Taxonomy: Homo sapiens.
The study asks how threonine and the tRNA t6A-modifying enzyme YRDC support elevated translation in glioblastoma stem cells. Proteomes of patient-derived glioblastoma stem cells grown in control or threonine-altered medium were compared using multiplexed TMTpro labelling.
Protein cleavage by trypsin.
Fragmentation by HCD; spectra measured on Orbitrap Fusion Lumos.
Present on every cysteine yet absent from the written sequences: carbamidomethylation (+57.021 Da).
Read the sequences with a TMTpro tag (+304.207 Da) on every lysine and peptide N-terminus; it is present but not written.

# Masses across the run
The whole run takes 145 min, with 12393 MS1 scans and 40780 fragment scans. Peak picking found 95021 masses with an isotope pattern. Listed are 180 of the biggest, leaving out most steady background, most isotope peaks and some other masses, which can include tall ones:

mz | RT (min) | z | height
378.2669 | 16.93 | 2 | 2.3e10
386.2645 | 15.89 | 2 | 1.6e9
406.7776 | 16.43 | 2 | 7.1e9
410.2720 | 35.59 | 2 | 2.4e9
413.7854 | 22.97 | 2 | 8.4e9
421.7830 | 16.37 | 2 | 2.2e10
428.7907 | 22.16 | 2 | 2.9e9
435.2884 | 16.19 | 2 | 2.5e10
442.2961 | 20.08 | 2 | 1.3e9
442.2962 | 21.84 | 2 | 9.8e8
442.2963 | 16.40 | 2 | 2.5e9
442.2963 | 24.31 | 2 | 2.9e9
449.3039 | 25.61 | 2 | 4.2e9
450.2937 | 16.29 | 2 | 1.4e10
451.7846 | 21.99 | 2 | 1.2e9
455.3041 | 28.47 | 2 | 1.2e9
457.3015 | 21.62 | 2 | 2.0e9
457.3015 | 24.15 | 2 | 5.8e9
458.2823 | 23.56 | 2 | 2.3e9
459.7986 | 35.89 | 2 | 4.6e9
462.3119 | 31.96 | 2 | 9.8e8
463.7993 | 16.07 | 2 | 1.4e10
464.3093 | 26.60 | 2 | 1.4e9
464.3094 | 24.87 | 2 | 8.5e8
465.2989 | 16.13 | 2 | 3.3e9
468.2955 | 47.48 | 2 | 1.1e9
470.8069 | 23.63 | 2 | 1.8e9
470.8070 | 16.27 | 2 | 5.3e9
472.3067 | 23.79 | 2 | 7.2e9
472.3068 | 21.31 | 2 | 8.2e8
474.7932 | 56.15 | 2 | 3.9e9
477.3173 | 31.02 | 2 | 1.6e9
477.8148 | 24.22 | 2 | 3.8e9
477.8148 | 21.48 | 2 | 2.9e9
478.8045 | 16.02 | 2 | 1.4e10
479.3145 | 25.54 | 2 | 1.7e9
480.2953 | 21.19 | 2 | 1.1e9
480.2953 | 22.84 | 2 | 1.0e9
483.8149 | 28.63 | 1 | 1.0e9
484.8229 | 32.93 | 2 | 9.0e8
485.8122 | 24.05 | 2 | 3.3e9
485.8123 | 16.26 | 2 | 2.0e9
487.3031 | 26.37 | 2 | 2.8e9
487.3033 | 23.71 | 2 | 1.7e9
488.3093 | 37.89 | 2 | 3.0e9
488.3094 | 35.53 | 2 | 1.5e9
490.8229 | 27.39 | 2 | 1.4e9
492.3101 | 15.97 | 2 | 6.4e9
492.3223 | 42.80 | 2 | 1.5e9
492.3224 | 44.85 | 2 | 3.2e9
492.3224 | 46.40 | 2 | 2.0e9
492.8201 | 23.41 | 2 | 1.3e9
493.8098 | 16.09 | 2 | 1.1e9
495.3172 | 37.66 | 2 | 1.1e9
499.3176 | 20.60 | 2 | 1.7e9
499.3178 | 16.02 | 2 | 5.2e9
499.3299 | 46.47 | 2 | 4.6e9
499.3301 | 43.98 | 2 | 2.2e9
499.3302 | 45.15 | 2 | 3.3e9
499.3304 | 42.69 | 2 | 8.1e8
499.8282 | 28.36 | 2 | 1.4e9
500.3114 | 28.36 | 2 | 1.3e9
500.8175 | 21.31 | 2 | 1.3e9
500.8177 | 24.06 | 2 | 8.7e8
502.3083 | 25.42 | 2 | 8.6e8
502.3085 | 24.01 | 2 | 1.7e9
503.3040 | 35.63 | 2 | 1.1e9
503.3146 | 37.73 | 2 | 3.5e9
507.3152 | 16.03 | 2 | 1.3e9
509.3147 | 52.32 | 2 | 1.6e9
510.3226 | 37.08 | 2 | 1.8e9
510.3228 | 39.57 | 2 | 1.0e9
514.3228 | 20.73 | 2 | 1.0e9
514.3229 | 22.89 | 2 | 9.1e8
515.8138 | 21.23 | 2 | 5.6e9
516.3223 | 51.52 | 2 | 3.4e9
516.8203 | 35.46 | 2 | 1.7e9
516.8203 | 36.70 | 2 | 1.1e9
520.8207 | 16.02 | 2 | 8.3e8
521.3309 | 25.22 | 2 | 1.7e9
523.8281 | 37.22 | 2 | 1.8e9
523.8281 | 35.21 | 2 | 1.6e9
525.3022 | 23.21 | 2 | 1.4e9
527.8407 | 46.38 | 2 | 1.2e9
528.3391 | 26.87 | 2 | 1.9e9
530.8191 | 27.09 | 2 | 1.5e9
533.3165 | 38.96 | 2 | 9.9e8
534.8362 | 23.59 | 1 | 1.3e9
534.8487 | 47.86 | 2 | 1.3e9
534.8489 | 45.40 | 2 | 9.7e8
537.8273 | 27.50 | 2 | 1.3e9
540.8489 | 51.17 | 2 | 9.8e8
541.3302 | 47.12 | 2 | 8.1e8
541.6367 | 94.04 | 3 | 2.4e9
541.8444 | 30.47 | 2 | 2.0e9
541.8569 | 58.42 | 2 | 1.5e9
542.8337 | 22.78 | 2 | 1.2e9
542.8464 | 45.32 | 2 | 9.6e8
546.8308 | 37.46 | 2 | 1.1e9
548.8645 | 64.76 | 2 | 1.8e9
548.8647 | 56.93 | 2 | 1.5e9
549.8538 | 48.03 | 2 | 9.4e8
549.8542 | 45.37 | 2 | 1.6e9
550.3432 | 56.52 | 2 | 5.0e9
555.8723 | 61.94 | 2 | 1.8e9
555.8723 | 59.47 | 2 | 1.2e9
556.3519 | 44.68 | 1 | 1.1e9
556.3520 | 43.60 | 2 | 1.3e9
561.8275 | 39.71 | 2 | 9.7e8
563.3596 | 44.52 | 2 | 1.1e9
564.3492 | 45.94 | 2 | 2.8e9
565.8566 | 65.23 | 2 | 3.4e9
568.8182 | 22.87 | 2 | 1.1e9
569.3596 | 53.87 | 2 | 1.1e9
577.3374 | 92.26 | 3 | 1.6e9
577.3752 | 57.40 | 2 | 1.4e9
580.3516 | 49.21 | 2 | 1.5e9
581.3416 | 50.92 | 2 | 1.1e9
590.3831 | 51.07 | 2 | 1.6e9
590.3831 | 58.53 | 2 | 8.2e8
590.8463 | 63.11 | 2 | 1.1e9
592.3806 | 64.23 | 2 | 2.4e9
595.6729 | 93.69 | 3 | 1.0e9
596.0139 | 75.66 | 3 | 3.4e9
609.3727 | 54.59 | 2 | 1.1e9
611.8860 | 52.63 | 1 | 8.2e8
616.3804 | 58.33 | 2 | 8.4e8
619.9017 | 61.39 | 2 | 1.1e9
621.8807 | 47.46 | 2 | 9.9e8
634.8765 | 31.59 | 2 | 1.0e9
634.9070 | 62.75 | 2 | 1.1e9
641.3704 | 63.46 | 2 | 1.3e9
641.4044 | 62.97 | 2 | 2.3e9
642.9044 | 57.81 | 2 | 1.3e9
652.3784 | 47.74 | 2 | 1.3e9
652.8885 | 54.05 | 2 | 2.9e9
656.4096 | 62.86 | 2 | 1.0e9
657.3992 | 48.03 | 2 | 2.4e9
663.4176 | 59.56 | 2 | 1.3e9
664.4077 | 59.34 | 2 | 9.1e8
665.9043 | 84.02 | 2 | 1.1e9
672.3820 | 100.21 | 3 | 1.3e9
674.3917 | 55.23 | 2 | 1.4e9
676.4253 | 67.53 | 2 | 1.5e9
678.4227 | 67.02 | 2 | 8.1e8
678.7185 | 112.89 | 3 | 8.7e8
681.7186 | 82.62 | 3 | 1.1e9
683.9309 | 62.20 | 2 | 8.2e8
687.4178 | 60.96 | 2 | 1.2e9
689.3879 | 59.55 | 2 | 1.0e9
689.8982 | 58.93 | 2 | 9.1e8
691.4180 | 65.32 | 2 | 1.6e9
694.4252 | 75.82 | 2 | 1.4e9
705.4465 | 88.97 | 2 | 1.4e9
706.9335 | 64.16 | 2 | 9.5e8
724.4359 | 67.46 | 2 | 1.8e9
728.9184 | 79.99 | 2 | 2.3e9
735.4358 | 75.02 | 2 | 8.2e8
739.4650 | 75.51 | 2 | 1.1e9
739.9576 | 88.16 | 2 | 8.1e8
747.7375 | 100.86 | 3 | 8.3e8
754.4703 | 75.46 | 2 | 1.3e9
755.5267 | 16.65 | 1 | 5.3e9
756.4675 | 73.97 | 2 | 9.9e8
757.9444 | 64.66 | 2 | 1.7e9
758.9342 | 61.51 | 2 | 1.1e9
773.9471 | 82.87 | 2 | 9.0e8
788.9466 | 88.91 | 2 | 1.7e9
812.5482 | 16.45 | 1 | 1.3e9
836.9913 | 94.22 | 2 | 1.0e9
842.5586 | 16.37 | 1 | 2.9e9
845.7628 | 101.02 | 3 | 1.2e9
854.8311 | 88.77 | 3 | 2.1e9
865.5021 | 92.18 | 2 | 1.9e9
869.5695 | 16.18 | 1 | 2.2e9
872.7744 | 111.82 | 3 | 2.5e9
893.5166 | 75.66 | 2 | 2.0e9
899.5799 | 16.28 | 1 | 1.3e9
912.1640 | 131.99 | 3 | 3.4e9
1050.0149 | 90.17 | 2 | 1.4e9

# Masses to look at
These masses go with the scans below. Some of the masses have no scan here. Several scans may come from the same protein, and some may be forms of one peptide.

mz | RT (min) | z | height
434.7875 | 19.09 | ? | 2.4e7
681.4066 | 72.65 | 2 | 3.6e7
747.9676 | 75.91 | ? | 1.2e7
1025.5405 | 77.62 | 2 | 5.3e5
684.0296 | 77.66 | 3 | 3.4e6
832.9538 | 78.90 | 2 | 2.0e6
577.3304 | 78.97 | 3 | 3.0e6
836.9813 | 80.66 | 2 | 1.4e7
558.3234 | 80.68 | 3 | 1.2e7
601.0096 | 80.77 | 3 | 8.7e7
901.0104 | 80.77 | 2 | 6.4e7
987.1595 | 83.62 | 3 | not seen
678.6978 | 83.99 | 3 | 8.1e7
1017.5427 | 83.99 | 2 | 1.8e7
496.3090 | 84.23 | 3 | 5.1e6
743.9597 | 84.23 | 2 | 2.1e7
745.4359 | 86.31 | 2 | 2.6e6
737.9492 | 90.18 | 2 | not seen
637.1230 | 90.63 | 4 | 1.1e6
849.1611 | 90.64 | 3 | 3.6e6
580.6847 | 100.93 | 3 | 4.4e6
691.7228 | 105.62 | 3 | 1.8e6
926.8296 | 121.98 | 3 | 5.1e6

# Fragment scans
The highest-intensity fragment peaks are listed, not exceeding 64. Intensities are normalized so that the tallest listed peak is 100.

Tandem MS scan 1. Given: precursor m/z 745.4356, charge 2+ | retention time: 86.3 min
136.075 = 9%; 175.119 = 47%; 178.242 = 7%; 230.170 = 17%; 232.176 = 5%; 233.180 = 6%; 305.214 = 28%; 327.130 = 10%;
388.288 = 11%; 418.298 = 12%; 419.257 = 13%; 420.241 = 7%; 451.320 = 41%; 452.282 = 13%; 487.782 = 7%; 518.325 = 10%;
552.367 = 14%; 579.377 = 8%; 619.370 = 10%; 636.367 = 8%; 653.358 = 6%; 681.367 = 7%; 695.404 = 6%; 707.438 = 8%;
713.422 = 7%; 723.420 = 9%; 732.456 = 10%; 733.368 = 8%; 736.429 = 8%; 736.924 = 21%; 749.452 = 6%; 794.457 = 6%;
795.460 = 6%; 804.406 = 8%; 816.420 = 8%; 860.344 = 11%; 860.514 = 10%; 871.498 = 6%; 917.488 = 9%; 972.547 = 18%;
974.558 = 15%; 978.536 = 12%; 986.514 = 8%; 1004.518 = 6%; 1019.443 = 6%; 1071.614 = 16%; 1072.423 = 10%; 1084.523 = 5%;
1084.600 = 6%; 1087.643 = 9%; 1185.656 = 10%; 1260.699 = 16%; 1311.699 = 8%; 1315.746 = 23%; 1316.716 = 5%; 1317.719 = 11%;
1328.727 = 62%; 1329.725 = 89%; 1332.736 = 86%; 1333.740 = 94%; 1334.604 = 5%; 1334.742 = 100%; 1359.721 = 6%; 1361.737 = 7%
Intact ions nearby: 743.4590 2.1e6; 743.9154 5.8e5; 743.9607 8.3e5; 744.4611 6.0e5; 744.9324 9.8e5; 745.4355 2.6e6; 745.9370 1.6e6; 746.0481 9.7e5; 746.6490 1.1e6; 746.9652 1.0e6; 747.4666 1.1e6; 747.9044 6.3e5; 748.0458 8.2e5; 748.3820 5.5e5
Candidate: NVTLQNIIDR (confidence 99%)
Protein: E3 ubiquitin-protein ligase Midline-1 (MID1, O15344) (or a close relative)
Annotated peaks:
- y(1), 175.119
- intact tag, 305.214
- b(1), 419.257
- b(2), 518.325
- b(3), 619.370
- b(4), 732.456
- precursor-H2O(2+), 736.429
- precursor-NH3(2+), 736.924
- b(5), 860.514
- y(7), 871.498
- y(8), 972.547
- b(6), 974.558
- y(9), 1071.614
- b(7), 1087.643
- b(9), 1315.746

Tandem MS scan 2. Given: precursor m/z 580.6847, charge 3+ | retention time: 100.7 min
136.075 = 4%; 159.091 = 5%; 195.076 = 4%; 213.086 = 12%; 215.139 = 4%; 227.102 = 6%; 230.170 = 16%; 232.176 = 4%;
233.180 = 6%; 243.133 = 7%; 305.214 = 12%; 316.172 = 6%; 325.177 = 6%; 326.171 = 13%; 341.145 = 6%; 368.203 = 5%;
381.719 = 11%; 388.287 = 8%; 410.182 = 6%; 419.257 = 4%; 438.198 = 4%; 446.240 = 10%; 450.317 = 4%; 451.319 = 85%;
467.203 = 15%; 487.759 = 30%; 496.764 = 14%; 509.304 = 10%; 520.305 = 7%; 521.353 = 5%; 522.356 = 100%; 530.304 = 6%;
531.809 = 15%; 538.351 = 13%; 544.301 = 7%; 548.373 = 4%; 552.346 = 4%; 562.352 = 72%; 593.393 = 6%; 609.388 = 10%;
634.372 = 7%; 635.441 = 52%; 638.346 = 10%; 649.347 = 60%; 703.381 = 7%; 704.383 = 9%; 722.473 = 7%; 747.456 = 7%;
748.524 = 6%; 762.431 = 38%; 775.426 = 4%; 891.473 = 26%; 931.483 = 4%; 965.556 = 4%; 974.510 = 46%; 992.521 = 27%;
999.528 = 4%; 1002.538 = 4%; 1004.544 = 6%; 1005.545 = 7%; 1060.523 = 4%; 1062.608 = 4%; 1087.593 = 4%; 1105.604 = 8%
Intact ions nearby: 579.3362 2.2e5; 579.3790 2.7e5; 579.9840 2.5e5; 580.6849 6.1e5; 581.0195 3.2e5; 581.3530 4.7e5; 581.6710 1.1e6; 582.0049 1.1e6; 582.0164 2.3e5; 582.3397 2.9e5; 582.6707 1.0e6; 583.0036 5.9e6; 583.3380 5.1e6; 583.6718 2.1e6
Candidate: NTELETLLAK (confidence 99%)
Protein: E3 ubiquitin-protein ligase Midline-1 (MID1, O15344)
Annotated peaks:
- internal TL, 215.139
- internal EL, 243.133
- intact tag, 305.214
- b(1), 419.257
- y(1), 451.319
- b(2), 520.305
- y(2), 522.356
- y(3), 635.441
- b(3), 649.347
- y(4), 748.524
- b(4), 762.431
- b(5), 891.473
- b(6)-H2O, 974.510
- b(6), 992.521
- b(7)-H2O, 1087.593
- b(7), 1105.604

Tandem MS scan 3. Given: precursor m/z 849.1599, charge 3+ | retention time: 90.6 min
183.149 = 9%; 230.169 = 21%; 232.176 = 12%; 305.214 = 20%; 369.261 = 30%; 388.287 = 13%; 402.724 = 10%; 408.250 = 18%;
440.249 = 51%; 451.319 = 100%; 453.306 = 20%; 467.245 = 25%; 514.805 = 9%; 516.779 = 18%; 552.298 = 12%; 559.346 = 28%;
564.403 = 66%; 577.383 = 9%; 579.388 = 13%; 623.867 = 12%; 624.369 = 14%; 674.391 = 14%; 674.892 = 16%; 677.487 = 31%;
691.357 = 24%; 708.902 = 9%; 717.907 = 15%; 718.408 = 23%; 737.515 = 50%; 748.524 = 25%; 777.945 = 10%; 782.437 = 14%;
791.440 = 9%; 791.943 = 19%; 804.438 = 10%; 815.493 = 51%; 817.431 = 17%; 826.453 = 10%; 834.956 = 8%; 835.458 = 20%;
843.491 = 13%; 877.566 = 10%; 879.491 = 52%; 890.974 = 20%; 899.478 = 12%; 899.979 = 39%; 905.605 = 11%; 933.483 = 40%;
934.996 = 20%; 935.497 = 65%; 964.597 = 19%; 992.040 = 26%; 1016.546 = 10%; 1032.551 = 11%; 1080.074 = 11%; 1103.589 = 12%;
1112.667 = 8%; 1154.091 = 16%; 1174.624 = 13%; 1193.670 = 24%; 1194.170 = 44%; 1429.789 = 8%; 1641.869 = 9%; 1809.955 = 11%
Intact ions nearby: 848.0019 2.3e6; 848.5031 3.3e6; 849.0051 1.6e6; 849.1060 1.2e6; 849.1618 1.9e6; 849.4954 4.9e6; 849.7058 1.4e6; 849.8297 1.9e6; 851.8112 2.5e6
Candidate: KPAPDETSFSEALLK (confidence 99%)
Protein: Interleukin enhancer-binding factor 2 (ILF2, Q12905)
Annotated peaks:
- intact tag, 305.214
- b(1)(2+), 369.261
- y(1), 451.319
- b(3)(2+), 453.306
- b(5)(2+), 559.346
- y(2), 564.403
- b(6)(2+), 623.867
- b(6)(2+) iso1, 624.369
- b(7)(2+), 674.391
- b(7)(2+) iso1, 674.892
- y(3), 677.487
- b(8)-H2O(2+), 708.902
- b(8)(2+), 717.907
- b(8)(2+) iso1, 718.408
- b(1), 737.515
- y(4), 748.524
- b(9)-H2O(2+), 782.437
- b(9)(2+), 791.440
- b(10)(2+), 834.956
- precursor-NH3(3+), 843.491
- y(5), 877.566
- b(11)(2+), 899.478
- b(3), 905.605
- b(12)(2+), 934.996
- y(6), 964.597

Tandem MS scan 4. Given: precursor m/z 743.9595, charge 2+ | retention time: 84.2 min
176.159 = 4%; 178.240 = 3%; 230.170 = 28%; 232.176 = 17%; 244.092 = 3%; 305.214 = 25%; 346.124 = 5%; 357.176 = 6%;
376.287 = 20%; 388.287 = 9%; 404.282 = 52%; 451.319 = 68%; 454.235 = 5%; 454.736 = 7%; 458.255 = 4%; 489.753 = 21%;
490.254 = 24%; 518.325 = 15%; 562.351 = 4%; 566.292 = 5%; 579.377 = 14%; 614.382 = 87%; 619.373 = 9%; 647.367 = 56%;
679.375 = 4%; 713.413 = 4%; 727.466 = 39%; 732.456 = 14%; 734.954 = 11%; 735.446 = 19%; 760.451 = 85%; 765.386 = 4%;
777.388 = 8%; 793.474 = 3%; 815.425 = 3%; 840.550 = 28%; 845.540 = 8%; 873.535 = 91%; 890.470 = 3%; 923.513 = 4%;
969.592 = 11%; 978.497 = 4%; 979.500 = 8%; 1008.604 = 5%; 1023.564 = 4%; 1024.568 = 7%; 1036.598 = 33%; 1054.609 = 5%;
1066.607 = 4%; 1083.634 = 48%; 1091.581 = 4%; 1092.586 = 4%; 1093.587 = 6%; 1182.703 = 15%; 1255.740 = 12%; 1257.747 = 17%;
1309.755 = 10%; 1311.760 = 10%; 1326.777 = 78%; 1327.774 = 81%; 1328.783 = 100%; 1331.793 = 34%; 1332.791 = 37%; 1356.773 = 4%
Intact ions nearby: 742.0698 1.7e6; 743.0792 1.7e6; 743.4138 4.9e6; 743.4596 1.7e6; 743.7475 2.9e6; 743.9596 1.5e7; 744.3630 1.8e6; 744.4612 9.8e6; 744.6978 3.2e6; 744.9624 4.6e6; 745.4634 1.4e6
Candidate: VNELIYK (confidence 99%)
Protein: Large ribosomal subunit protein uL30 (RPL7, P18124)
Annotated peaks:
- internal NE, 244.092
- intact tag, 305.214
- internal NEL, 357.176
- a(1), 376.287
- b(1), 404.282
- y(1), 451.319
- b(2), 518.325
- y(2), 614.382
- a(3), 619.373
- b(3), 647.367
- y(3), 727.466
- a(4), 732.456
- precursor-H2O(2+), 734.954
- precursor-NH3(2+), 735.446
- b(4), 760.451
- y(4), 840.550
- a(5), 845.540
- b(5), 873.535
- y(5), 969.592
- a(6), 1008.604
- b(6), 1036.598
- y(6)-NH3, 1066.607
- y(6), 1083.634

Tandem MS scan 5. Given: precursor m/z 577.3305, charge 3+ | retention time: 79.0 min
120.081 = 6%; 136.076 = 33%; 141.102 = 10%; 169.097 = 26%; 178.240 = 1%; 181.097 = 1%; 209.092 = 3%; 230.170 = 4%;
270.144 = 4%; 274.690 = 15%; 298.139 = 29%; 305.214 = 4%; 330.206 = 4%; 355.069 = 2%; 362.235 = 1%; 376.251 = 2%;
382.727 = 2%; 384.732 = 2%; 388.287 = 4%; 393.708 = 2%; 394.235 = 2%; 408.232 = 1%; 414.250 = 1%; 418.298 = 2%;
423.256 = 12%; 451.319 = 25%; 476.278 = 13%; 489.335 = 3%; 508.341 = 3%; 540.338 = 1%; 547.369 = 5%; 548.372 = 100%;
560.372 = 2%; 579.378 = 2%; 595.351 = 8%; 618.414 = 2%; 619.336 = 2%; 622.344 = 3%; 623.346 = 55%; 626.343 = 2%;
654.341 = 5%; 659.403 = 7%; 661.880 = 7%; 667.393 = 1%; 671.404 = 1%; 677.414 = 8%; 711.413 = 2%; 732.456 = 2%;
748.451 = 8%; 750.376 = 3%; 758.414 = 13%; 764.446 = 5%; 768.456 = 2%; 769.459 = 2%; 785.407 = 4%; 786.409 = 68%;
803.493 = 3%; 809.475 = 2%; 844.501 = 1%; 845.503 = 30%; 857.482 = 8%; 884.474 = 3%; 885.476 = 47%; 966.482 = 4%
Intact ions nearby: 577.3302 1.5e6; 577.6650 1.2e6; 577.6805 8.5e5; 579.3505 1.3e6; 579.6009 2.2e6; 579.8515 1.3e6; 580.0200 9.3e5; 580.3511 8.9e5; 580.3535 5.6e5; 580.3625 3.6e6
Candidate: GNFYVPAEPK (confidence 99%)
Protein: Large ribosomal subunit protein uL30 (RPL7, P18124)
Annotated peaks:
- F immonium, 120.081
- Y immonium, 136.076
- internal PA-CO, 141.102
- internal PA, 169.097
- y(2)(2+), 274.690
- internal PAE, 298.139
- intact tag, 305.214
- y(3)-H2O(2+), 330.206
- b(1), 362.235
- y(5)-H2O(2+), 414.250
- y(5)(2+), 423.256
- y(1), 451.319
- b(2), 476.278
- y(2), 548.372
- a(3), 595.351
- y(8)-NH3(2+), 619.336
- b(3), 623.346
- y(3)-H2O, 659.403
- y(3), 677.414
- y(4), 748.451
- a(4), 758.414
- b(4), 786.409
- y(5), 845.503
- a(5), 857.482
- b(5), 885.476

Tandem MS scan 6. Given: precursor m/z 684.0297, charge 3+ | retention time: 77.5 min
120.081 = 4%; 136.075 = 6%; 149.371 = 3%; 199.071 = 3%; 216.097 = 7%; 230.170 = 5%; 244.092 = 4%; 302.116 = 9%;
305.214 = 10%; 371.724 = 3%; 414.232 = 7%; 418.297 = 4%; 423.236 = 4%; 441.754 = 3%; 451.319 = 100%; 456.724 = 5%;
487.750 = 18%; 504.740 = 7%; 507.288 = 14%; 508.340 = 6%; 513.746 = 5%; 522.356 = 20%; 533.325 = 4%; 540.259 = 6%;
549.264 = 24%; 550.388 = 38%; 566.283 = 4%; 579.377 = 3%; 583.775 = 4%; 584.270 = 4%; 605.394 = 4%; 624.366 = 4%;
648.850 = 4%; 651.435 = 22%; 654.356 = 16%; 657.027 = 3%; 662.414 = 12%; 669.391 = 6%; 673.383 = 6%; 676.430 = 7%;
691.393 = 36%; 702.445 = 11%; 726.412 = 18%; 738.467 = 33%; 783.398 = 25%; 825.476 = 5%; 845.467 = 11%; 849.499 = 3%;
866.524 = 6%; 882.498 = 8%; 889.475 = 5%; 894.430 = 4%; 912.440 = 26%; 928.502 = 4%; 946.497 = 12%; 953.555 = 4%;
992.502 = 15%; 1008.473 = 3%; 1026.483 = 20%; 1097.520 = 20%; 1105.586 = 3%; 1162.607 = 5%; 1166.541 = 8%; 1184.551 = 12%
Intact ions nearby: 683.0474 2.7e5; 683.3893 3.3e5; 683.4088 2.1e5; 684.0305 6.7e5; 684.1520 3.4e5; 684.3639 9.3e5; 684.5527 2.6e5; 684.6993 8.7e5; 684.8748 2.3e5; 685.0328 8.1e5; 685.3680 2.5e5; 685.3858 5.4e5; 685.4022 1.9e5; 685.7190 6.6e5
Candidate: W(ox)FEENASQSTVK (confidence 90%)
Protein: Interleukin enhancer-binding factor 2 (ILF2, Q12905)
Annotated peaks:
- F immonium, 120.081
- internal SQ, 216.097
- internal EN, 244.092
- intact tag, 305.214
- y(1), 451.319
- b(1), 507.288
- y(2), 550.388
- y(3), 651.435
- b(2), 654.356
- y(4), 738.467
- b(3), 783.398
- y(5)-NH3, 849.499
- y(5), 866.524
- b(4)-H2O, 894.430
- b(4), 912.440
- y(6), 953.555
- b(5)-H2O, 1008.473
- b(5), 1026.483
- b(6), 1097.520
- b(7)-H2O, 1166.541
- b(7), 1184.551

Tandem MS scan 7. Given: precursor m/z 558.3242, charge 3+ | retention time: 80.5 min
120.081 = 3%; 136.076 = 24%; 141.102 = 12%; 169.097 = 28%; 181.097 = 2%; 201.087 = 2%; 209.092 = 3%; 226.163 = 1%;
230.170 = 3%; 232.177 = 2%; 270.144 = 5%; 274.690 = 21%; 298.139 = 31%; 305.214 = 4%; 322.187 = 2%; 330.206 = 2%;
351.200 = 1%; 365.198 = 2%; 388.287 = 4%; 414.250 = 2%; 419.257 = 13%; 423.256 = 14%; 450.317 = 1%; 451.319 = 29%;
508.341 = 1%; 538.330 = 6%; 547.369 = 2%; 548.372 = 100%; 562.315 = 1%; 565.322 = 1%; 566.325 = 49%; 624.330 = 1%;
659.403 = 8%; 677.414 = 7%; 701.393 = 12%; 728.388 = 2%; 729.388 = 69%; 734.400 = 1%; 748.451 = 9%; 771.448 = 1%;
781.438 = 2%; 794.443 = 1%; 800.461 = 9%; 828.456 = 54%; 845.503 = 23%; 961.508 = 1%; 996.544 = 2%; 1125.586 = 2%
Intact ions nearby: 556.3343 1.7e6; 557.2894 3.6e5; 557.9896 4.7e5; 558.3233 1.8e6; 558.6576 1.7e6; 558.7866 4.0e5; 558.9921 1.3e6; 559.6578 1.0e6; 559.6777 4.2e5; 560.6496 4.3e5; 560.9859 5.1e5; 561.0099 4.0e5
Relative to scan 5, the neutral mass is about 57.02 Da lighter. Recurring here: scan 5's y(1), y(2), y(2)(2+), y(3), y(4), y(5) and y(5)(2+). Shifted by that mass: scan 5's b(2) to 419.257 (b(1) here), b(3) to 566.325 (b(2) here), b(4) to 729.388 (b(3) here), b(5) to 828.456 (b(4) here).
Candidate: NFYVPAEPK (confidence 99%)
Protein: Large ribosomal subunit protein uL30 (RPL7, P18124)
Annotated peaks:
- F immonium, 120.081
- Y immonium, 136.076
- internal PA-CO, 141.102
- internal PA, 169.097
- internal AE, 201.087
- y(1)(2+), 226.163
- y(2)(2+), 274.690
- internal PAE, 298.139
- intact tag, 305.214
- y(3)-H2O(2+), 330.206
- y(5)-H2O(2+), 414.250
- b(1), 419.257
- y(5)(2+), 423.256
- y(1), 451.319
- a(2), 538.330
- y(2), 548.372
- b(2), 566.325
- y(3)-H2O, 659.403
- y(3), 677.414
- a(3), 701.393
- b(3), 729.388
- y(4), 748.451
- a(4), 800.461
- b(4), 828.456
- y(5), 845.503
- b(6), 996.544
- b(7), 1125.586

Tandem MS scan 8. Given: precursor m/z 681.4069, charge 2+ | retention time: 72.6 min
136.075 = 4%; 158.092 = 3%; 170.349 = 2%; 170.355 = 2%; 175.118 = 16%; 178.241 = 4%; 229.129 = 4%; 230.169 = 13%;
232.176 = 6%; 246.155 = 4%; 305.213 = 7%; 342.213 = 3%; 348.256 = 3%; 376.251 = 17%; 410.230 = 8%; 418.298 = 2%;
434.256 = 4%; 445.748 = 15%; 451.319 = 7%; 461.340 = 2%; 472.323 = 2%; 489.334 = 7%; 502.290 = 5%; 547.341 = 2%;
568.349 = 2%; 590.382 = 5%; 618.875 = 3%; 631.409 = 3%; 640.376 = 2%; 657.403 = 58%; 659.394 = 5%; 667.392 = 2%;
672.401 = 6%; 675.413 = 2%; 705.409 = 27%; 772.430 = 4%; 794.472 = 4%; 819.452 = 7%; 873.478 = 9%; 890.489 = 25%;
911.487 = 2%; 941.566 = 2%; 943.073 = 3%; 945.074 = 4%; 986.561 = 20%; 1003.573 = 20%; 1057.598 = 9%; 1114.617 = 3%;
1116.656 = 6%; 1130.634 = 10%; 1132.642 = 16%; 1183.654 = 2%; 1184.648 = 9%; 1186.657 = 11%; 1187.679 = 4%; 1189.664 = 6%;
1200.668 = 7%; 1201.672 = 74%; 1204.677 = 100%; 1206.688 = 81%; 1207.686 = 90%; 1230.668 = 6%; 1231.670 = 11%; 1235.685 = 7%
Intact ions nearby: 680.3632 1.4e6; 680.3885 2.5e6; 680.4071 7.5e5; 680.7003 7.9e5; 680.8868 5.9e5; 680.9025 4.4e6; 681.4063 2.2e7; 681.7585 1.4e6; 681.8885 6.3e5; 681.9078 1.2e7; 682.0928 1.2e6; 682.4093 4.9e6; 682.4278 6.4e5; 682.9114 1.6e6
Candidate: ALTDNALIAR (confidence 99%)
Protein: Large ribosomal subunit protein uL30 (RPL7, P18124)
Annotated peaks:
- y(1)-NH3, 158.092
- y(1), 175.118
- y(2)-NH3, 229.129
- y(2), 246.155
- intact tag, 305.213
- y(3)-NH3, 342.213
- a(1), 348.256
- b(1), 376.251
- a(2), 461.340
- y(4), 472.323
- b(2), 489.334
- b(3), 590.382
- y(6)-NH3, 640.376
- y(6), 657.403
- precursor-H2O(2+), 672.401
- b(4), 705.409
- y(7), 772.430
- b(5), 819.452
- y(8), 873.478
- b(6), 890.489
- y(9), 986.561
- b(7), 1003.573
- b(8), 1116.656

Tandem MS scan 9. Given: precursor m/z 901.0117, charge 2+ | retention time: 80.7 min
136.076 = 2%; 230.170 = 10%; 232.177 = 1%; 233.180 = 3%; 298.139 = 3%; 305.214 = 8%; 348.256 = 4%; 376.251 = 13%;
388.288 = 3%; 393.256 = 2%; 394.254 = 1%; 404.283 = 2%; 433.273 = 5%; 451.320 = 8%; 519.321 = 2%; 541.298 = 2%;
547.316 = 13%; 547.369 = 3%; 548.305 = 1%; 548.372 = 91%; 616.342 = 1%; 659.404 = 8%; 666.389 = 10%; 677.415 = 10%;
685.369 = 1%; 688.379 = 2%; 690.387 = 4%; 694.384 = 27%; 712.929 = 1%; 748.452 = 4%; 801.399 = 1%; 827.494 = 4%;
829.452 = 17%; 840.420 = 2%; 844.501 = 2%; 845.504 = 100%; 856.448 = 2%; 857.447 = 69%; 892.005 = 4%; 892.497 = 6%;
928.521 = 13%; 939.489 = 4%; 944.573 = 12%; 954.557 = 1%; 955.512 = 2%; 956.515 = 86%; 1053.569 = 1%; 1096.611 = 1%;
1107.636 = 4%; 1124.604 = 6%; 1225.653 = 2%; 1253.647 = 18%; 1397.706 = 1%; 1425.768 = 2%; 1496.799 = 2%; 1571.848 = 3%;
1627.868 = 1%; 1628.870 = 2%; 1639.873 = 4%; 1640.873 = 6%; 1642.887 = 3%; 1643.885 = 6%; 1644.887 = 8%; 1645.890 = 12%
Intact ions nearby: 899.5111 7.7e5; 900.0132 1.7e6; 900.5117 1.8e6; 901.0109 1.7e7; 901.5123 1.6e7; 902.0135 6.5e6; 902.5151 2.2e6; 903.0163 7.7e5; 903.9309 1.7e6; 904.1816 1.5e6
Against scan 5, the neutral mass is about 71.04 Da heavier. The peaks in common include that scan's y(1), y(2), y(3), y(4) and y(5). Shifted by that mass: that scan's b(1) to 433.273 (b(2) here), b(2) to 547.316 (b(3) here), b(3) to 694.384 (b(4) here), b(4) to 857.447 (b(5) here), b(5) to 956.515 (b(6) here).
Candidate: AGNFYVPAEPK (confidence 99%)
Protein: Large ribosomal subunit protein uL30 (RPL7, P18124)
Annotated peaks:
- Y immonium, 136.076
- internal PAE, 298.139
- intact tag, 305.214
- a(1), 348.256
- b(1), 376.251
- b(2), 433.273
- y(1), 451.320
- a(3), 519.321
- b(3), 547.316
- y(2), 548.372
- y(3)-H2O, 659.404
- a(4), 666.389
- y(3), 677.415
- b(4), 694.384
- y(4), 748.452
- y(5)-H2O, 827.494
- a(5), 829.452
- b(5)-NH3, 840.420
- y(5), 845.504
- b(5), 857.447
- precursor-H2O(2+), 892.005
- precursor-NH3(2+), 892.497
- a(6), 928.521
- b(6)-NH3, 939.489
- y(6), 944.573
- b(6), 956.515
- b(7), 1053.569
- a(8), 1096.611
- y(7), 1107.636
- b(8), 1124.604
- a(9), 1225.653
- b(9), 1253.647
- y(10), 1425.768

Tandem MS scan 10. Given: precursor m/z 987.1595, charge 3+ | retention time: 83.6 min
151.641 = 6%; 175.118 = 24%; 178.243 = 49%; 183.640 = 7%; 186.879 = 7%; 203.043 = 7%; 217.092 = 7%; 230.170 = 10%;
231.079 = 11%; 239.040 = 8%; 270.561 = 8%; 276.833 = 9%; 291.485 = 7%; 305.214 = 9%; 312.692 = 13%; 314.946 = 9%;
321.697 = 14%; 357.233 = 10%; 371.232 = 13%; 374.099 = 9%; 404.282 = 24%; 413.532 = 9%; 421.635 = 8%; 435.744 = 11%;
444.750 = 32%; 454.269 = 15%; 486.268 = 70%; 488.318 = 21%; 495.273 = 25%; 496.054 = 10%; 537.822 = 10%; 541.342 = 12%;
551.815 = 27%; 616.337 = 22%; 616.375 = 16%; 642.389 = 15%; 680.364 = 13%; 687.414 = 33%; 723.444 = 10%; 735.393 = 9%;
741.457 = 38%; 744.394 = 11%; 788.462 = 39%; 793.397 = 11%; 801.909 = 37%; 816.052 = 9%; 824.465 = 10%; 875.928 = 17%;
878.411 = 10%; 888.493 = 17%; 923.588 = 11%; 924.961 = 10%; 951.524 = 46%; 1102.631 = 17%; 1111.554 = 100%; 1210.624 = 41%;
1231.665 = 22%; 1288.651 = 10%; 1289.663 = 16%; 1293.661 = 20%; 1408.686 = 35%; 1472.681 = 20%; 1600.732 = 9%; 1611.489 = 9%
Candidate: VHTVM(ox)TLEQQDM(ox)VCYTAQTLVR (confidence 99%)
Protein: Interleukin enhancer-binding factor 2 (ILF2, Q12905)
Annotated peaks:
- y(1), 175.118
- intact tag, 305.214
- b(3)-H2O(2+), 312.692
- b(3)(2+), 321.697
- b(4)(2+), 371.232
- b(1), 404.282
- b(5)-H2O(2+), 435.744
- b(5)(2+), 444.750
- b(6)-H2O(2+), 486.268
- y(4), 488.318
- b(6)(2+), 495.273
- b(2), 541.342
- b(7)(2+), 551.815
- b(8)(2+), 616.337
- y(5), 616.375
- b(3), 642.389
- b(9)(2+), 680.364
- y(6), 687.414
- b(4)-H2O, 723.444
- b(10)-H2O(2+), 735.393
- b(4), 741.457
- b(10)(2+), 744.394
- y(7), 788.462
- b(11)-NH3(2+), 793.397
- b(11)(2+), 801.909
- b(5), 888.493
- b(13)(2+), 924.961
- y(8), 951.524
- b(7), 1102.631
- y(9), 1111.554
- y(10), 1210.624
- b(8), 1231.665
- y(11)-CH4SO, 1293.661
- y(12)-CH4SO, 1408.686
- y(12), 1472.681
- y(13), 1600.732

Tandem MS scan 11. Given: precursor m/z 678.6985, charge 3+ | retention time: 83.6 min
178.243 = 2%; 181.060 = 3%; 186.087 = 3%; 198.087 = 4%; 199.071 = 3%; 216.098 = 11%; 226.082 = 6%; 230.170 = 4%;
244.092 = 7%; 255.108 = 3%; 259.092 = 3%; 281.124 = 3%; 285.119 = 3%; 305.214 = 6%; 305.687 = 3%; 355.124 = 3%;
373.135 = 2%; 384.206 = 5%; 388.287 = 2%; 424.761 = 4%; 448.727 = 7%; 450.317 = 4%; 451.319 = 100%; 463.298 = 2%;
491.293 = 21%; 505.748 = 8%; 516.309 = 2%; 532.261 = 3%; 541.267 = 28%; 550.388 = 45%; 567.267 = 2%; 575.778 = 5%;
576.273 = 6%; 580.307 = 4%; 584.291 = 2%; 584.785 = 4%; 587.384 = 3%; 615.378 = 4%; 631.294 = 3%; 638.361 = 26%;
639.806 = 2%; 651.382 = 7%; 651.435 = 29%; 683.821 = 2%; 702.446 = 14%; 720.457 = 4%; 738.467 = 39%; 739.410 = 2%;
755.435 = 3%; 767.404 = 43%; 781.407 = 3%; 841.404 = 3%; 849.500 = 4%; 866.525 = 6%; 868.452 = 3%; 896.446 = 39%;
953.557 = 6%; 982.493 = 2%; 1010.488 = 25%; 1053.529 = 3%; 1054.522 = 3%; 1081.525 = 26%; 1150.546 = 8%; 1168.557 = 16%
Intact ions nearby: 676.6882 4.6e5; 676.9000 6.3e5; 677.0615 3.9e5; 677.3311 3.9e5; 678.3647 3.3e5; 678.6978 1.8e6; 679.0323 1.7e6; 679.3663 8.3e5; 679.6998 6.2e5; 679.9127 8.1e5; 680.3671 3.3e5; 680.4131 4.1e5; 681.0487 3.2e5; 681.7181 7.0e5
Relative to scan 6, this peptide measures about 15.99 Da lighter. Shared peaks include scan 6's y(1), y(2), y(3), y(4), y(5) and y(6). Shifted by that mass: that scan's b(1) to 491.293, b(2) to 638.361, b(3) to 767.404, b(4) to 896.446, b(5) to 1010.488.
Candidate: WFEENASQSTVK (confidence 99%)
Protein: Interleukin enhancer-binding factor 2 (ILF2, Q12905)
Annotated peaks:
- internal NA, 186.087
- internal SQ-H2O, 198.087
- internal SQ, 216.098
- internal EN-H2O, 226.082
- internal EN, 244.092
- internal EE, 259.092
- intact tag, 305.214
- internal EEN-H2O, 355.124
- internal EEN, 373.135
- y(5)-H2O(2+), 424.761
- y(1), 451.319
- a(1), 463.298
- b(1), 491.293
- y(2), 550.388
- b(2), 638.361
- y(3), 651.435
- y(4)-H2O, 720.457
- y(4), 738.467
- a(3), 739.410
- b(3), 767.404
- y(5)-NH3, 849.500
- y(5), 866.525
- a(4), 868.452
- b(4), 896.446
- y(6), 953.557
- a(5), 982.493
- b(5), 1010.488
- a(6), 1053.529
- b(6), 1081.525
- b(7)-H2O, 1150.546
- b(7), 1168.557

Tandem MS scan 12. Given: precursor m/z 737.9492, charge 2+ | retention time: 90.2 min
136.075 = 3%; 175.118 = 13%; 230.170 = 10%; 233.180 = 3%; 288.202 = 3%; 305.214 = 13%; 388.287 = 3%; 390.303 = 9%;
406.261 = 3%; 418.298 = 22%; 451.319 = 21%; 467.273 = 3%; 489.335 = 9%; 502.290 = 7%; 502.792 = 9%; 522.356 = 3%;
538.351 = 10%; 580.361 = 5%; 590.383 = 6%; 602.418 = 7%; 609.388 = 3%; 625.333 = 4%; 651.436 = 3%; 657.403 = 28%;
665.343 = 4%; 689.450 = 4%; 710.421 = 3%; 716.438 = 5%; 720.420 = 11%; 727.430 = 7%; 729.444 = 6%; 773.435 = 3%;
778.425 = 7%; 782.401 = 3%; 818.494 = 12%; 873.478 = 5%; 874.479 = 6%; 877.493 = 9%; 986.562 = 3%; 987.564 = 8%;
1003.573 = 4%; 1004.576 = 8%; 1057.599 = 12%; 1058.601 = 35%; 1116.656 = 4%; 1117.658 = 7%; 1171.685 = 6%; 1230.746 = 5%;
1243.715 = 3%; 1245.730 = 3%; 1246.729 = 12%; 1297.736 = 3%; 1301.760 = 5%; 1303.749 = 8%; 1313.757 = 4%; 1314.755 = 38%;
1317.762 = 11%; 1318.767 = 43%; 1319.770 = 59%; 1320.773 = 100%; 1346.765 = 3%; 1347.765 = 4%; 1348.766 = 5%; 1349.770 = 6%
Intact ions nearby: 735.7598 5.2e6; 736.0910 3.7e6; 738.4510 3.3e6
Against scan 8, this peptide measures about 113.08 Da heavier. Shared peaks include scan 8's y(1), y(6), y(8) and y(9). Moved by the same mass: that scan's b(1) to 489.335 (b(2) here), b(2) to 602.418 (b(3) here), b(4) to 818.494 (b(5) here), b(6) to 1003.573 (b(7) here), b(7) to 1116.656 (b(8) here).
Candidate: IALTDNALIAR (confidence 99%)
Protein: Large ribosomal subunit protein uL30 (RPL7, P18124)
Annotated peaks:
- y(1), 175.118
- intact tag, 305.214
- a(1), 390.303
- b(1), 418.298
- b(2), 489.335
- b(3), 602.418
- y(6), 657.403
- b(5), 818.494
- y(8), 873.478
- y(9), 986.562
- b(7), 1003.573
- y(10), 1057.599
- b(8), 1116.656

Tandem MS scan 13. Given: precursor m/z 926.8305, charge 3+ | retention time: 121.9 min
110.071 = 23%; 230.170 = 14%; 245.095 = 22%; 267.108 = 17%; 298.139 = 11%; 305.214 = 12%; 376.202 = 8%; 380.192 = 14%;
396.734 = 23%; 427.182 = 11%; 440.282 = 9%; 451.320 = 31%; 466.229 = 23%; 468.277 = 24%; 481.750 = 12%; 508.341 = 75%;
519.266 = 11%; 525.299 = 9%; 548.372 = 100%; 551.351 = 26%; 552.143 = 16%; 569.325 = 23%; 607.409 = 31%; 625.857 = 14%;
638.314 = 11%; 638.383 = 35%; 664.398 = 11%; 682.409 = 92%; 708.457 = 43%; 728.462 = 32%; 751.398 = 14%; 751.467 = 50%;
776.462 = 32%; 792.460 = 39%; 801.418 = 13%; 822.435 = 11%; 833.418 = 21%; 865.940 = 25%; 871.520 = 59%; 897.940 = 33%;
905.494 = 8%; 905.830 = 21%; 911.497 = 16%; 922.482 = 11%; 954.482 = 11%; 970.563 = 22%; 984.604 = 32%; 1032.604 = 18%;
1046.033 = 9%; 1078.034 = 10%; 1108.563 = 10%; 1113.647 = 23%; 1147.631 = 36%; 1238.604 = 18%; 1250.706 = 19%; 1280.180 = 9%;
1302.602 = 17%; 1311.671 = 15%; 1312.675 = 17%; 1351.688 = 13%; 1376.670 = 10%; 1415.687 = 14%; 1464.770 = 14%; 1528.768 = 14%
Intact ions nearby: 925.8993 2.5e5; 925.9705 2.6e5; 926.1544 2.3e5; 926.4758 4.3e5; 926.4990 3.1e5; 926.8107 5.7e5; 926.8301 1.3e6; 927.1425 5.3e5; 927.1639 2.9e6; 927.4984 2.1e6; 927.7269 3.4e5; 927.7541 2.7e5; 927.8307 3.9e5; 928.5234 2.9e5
Candidate: YGIICM(ox)EDLIHEIYTVGK (confidence 99%)
Protein: Large ribosomal subunit protein uL30 (RPL7, P18124)
Annotated peaks:
- H immonium, 110.071
- internal HE, 267.108
- intact tag, 305.214
- internal IHE, 380.192
- a(1), 440.282
- y(1), 451.320
- b(1), 468.277
- y(2), 508.341
- b(2), 525.299
- internal CM(ox)ED, 552.143
- y(3), 607.409
- y(8)(2+), 625.857
- b(3), 638.383
- y(4), 708.457
- b(4), 751.467
- b(11)(2+), 833.418
- y(5), 871.520
- b(12)(2+), 897.940
- precursor-CH4SO(3+), 905.494
- precursor-CH4SO(3+) iso1, 905.830
- b(5), 911.497
- b(13)(2+), 954.482
- y(6), 984.604
- y(7), 1113.647
- b(8)-CH4SO, 1238.604
- y(8), 1250.706
- b(8), 1302.602
- b(9)-CH4SO, 1351.688
- b(9), 1415.687
- b(10)-CH4SO, 1464.770
- b(10), 1528.768

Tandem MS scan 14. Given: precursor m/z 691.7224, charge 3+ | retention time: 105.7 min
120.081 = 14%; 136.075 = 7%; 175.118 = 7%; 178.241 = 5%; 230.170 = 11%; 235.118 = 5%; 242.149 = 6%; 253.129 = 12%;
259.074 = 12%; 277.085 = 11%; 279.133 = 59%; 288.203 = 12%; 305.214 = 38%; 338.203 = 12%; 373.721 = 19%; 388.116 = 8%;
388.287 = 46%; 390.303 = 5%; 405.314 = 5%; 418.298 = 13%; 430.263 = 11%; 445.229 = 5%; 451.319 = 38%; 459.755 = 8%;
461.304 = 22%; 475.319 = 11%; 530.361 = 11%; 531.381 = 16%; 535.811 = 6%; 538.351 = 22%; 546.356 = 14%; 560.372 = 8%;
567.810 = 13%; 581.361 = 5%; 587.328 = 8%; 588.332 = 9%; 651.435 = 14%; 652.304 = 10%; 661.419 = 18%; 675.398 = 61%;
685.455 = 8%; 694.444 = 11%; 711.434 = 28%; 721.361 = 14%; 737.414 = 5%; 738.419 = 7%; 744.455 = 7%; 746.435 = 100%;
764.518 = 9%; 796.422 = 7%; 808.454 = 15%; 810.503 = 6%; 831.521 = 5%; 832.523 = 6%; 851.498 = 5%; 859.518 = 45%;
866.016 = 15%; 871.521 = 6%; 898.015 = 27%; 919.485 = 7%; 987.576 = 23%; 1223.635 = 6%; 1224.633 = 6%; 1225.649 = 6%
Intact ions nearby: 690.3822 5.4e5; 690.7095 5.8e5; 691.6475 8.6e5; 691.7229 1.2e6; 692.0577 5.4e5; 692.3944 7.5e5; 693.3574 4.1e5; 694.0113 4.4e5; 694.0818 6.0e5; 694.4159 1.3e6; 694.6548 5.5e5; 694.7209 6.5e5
Candidate: GLAEALQM(ox)EVKPY (confidence 98%)
Protein: 3-ketodihydrosphingosine reductase (KDSR, Q06136)
Annotated peaks:
- Y immonium, 136.075
- y(2), 279.133
- intact tag, 305.214
- b(2), 475.319
- b(3), 546.356
- internal EVK, 661.419
- b(4), 675.398
- y(3), 711.434
- b(5), 746.435
- internal M(ox)EVK, 808.454
- y(4), 810.503
- a(6), 831.521
- b(6), 859.518
- b(11)(2+), 898.015
- b(7), 987.576

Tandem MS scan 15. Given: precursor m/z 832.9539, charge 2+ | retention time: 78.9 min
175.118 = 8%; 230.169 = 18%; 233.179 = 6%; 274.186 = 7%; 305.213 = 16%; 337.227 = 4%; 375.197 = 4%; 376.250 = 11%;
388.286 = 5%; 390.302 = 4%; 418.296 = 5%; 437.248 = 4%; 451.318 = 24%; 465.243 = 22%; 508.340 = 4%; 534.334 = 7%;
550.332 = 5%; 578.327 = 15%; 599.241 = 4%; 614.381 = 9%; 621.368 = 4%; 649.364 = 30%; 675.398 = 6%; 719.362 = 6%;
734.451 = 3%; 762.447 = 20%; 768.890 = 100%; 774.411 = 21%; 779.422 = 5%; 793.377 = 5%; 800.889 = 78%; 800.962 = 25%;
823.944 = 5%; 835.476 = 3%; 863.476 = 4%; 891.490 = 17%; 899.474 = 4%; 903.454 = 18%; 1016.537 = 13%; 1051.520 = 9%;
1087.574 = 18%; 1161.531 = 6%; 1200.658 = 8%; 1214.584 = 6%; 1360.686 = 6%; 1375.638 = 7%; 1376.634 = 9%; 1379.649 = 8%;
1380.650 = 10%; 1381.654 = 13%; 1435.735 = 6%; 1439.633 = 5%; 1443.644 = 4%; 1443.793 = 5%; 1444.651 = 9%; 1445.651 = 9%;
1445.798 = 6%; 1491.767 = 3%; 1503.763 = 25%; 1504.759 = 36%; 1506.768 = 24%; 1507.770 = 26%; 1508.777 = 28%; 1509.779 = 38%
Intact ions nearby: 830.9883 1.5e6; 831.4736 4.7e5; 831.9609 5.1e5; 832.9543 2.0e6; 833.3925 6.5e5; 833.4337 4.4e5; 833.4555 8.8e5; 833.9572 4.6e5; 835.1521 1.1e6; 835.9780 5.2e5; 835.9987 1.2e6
Candidate: CIAIECYK (confidence 99%)
Protein: 3-ketodihydrosphingosine reductase (KDSR, Q06136)
Annotated peaks:
- intact tag, 305.213
- a(1), 437.248
- y(1), 451.318
- b(1), 465.243
- a(2), 550.332
- b(2), 578.327
- y(2), 614.381
- a(3), 621.368
- b(3), 649.364
- a(4), 734.451
- b(4), 762.447
- y(3), 774.411
- precursor-H2O(2+), 823.944
- b(5), 891.490
- y(4), 903.454
- y(5), 1016.537
- b(6), 1051.520
- y(6), 1087.574
- y(7), 1200.658
- b(7), 1214.584

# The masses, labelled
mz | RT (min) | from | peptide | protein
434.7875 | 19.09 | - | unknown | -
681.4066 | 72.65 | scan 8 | ALTDNALIAR | RPL7
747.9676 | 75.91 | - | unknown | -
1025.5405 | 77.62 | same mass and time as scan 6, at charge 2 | W(ox)FEENASQSTVK | ILF2
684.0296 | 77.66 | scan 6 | W(ox)FEENASQSTVK | ILF2
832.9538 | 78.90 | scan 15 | CIAIECYK | KDSR
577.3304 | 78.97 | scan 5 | GNFYVPAEPK | RPL7
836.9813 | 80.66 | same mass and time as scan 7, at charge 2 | NFYVPAEPK | RPL7
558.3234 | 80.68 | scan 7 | NFYVPAEPK | RPL7
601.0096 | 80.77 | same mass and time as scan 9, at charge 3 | AGNFYVPAEPK | RPL7
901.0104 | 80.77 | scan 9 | AGNFYVPAEPK | RPL7
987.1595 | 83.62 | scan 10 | VHTVM(ox)TLEQQDM(ox)VCYTAQTLVR | ILF2
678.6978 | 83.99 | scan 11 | WFEENASQSTVK | ILF2
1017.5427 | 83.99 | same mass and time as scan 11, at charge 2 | WFEENASQSTVK | ILF2
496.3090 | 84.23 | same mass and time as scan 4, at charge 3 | VNELIYK | RPL7
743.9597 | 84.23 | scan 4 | VNELIYK | RPL7
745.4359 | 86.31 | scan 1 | NVTLQNIIDR | MID1 (or a close relative)
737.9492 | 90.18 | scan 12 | IALTDNALIAR | RPL7
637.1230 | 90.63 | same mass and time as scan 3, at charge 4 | KPAPDETSFSEALLK | ILF2
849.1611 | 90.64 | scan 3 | KPAPDETSFSEALLK | ILF2
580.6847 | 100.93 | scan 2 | NTELETLLAK | MID1
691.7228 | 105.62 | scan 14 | GLAEALQM(ox)EVKPY | KDSR
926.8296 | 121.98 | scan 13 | YGIICM(ox)EDLIHEIYTVGK | RPL7

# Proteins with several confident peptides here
- Scans 1 and 2: 2 peptides of E3 ubiquitin-protein ligase Midline-1 (MID1, O15344). These scans cover residues 76-85 and 234-243 of its 667 residues. 1 of the peptides could also come from a close relative.
- Scans 3, 6, 10 and 11: 3 peptides of Interleukin enhancer-binding factor 2 (ILF2, Q12905). These scans cover residues 45-59, 210-221 and 298-319 of its 390 residues.
- Scans 4, 5, 7, 8, 9, 12 and 13: 7 peptides of Large ribosomal subunit protein uL30 (RPL7, P18124). These scans cover residues 78-88, 150-156, 167-177 and 182-199 of its 248 residues.
- Scans 14 and 15: 2 peptides of 3-ketodihydrosphingosine reductase (KDSR, Q06136). These scans cover residues 47-54 and 195-207 of its 332 residues.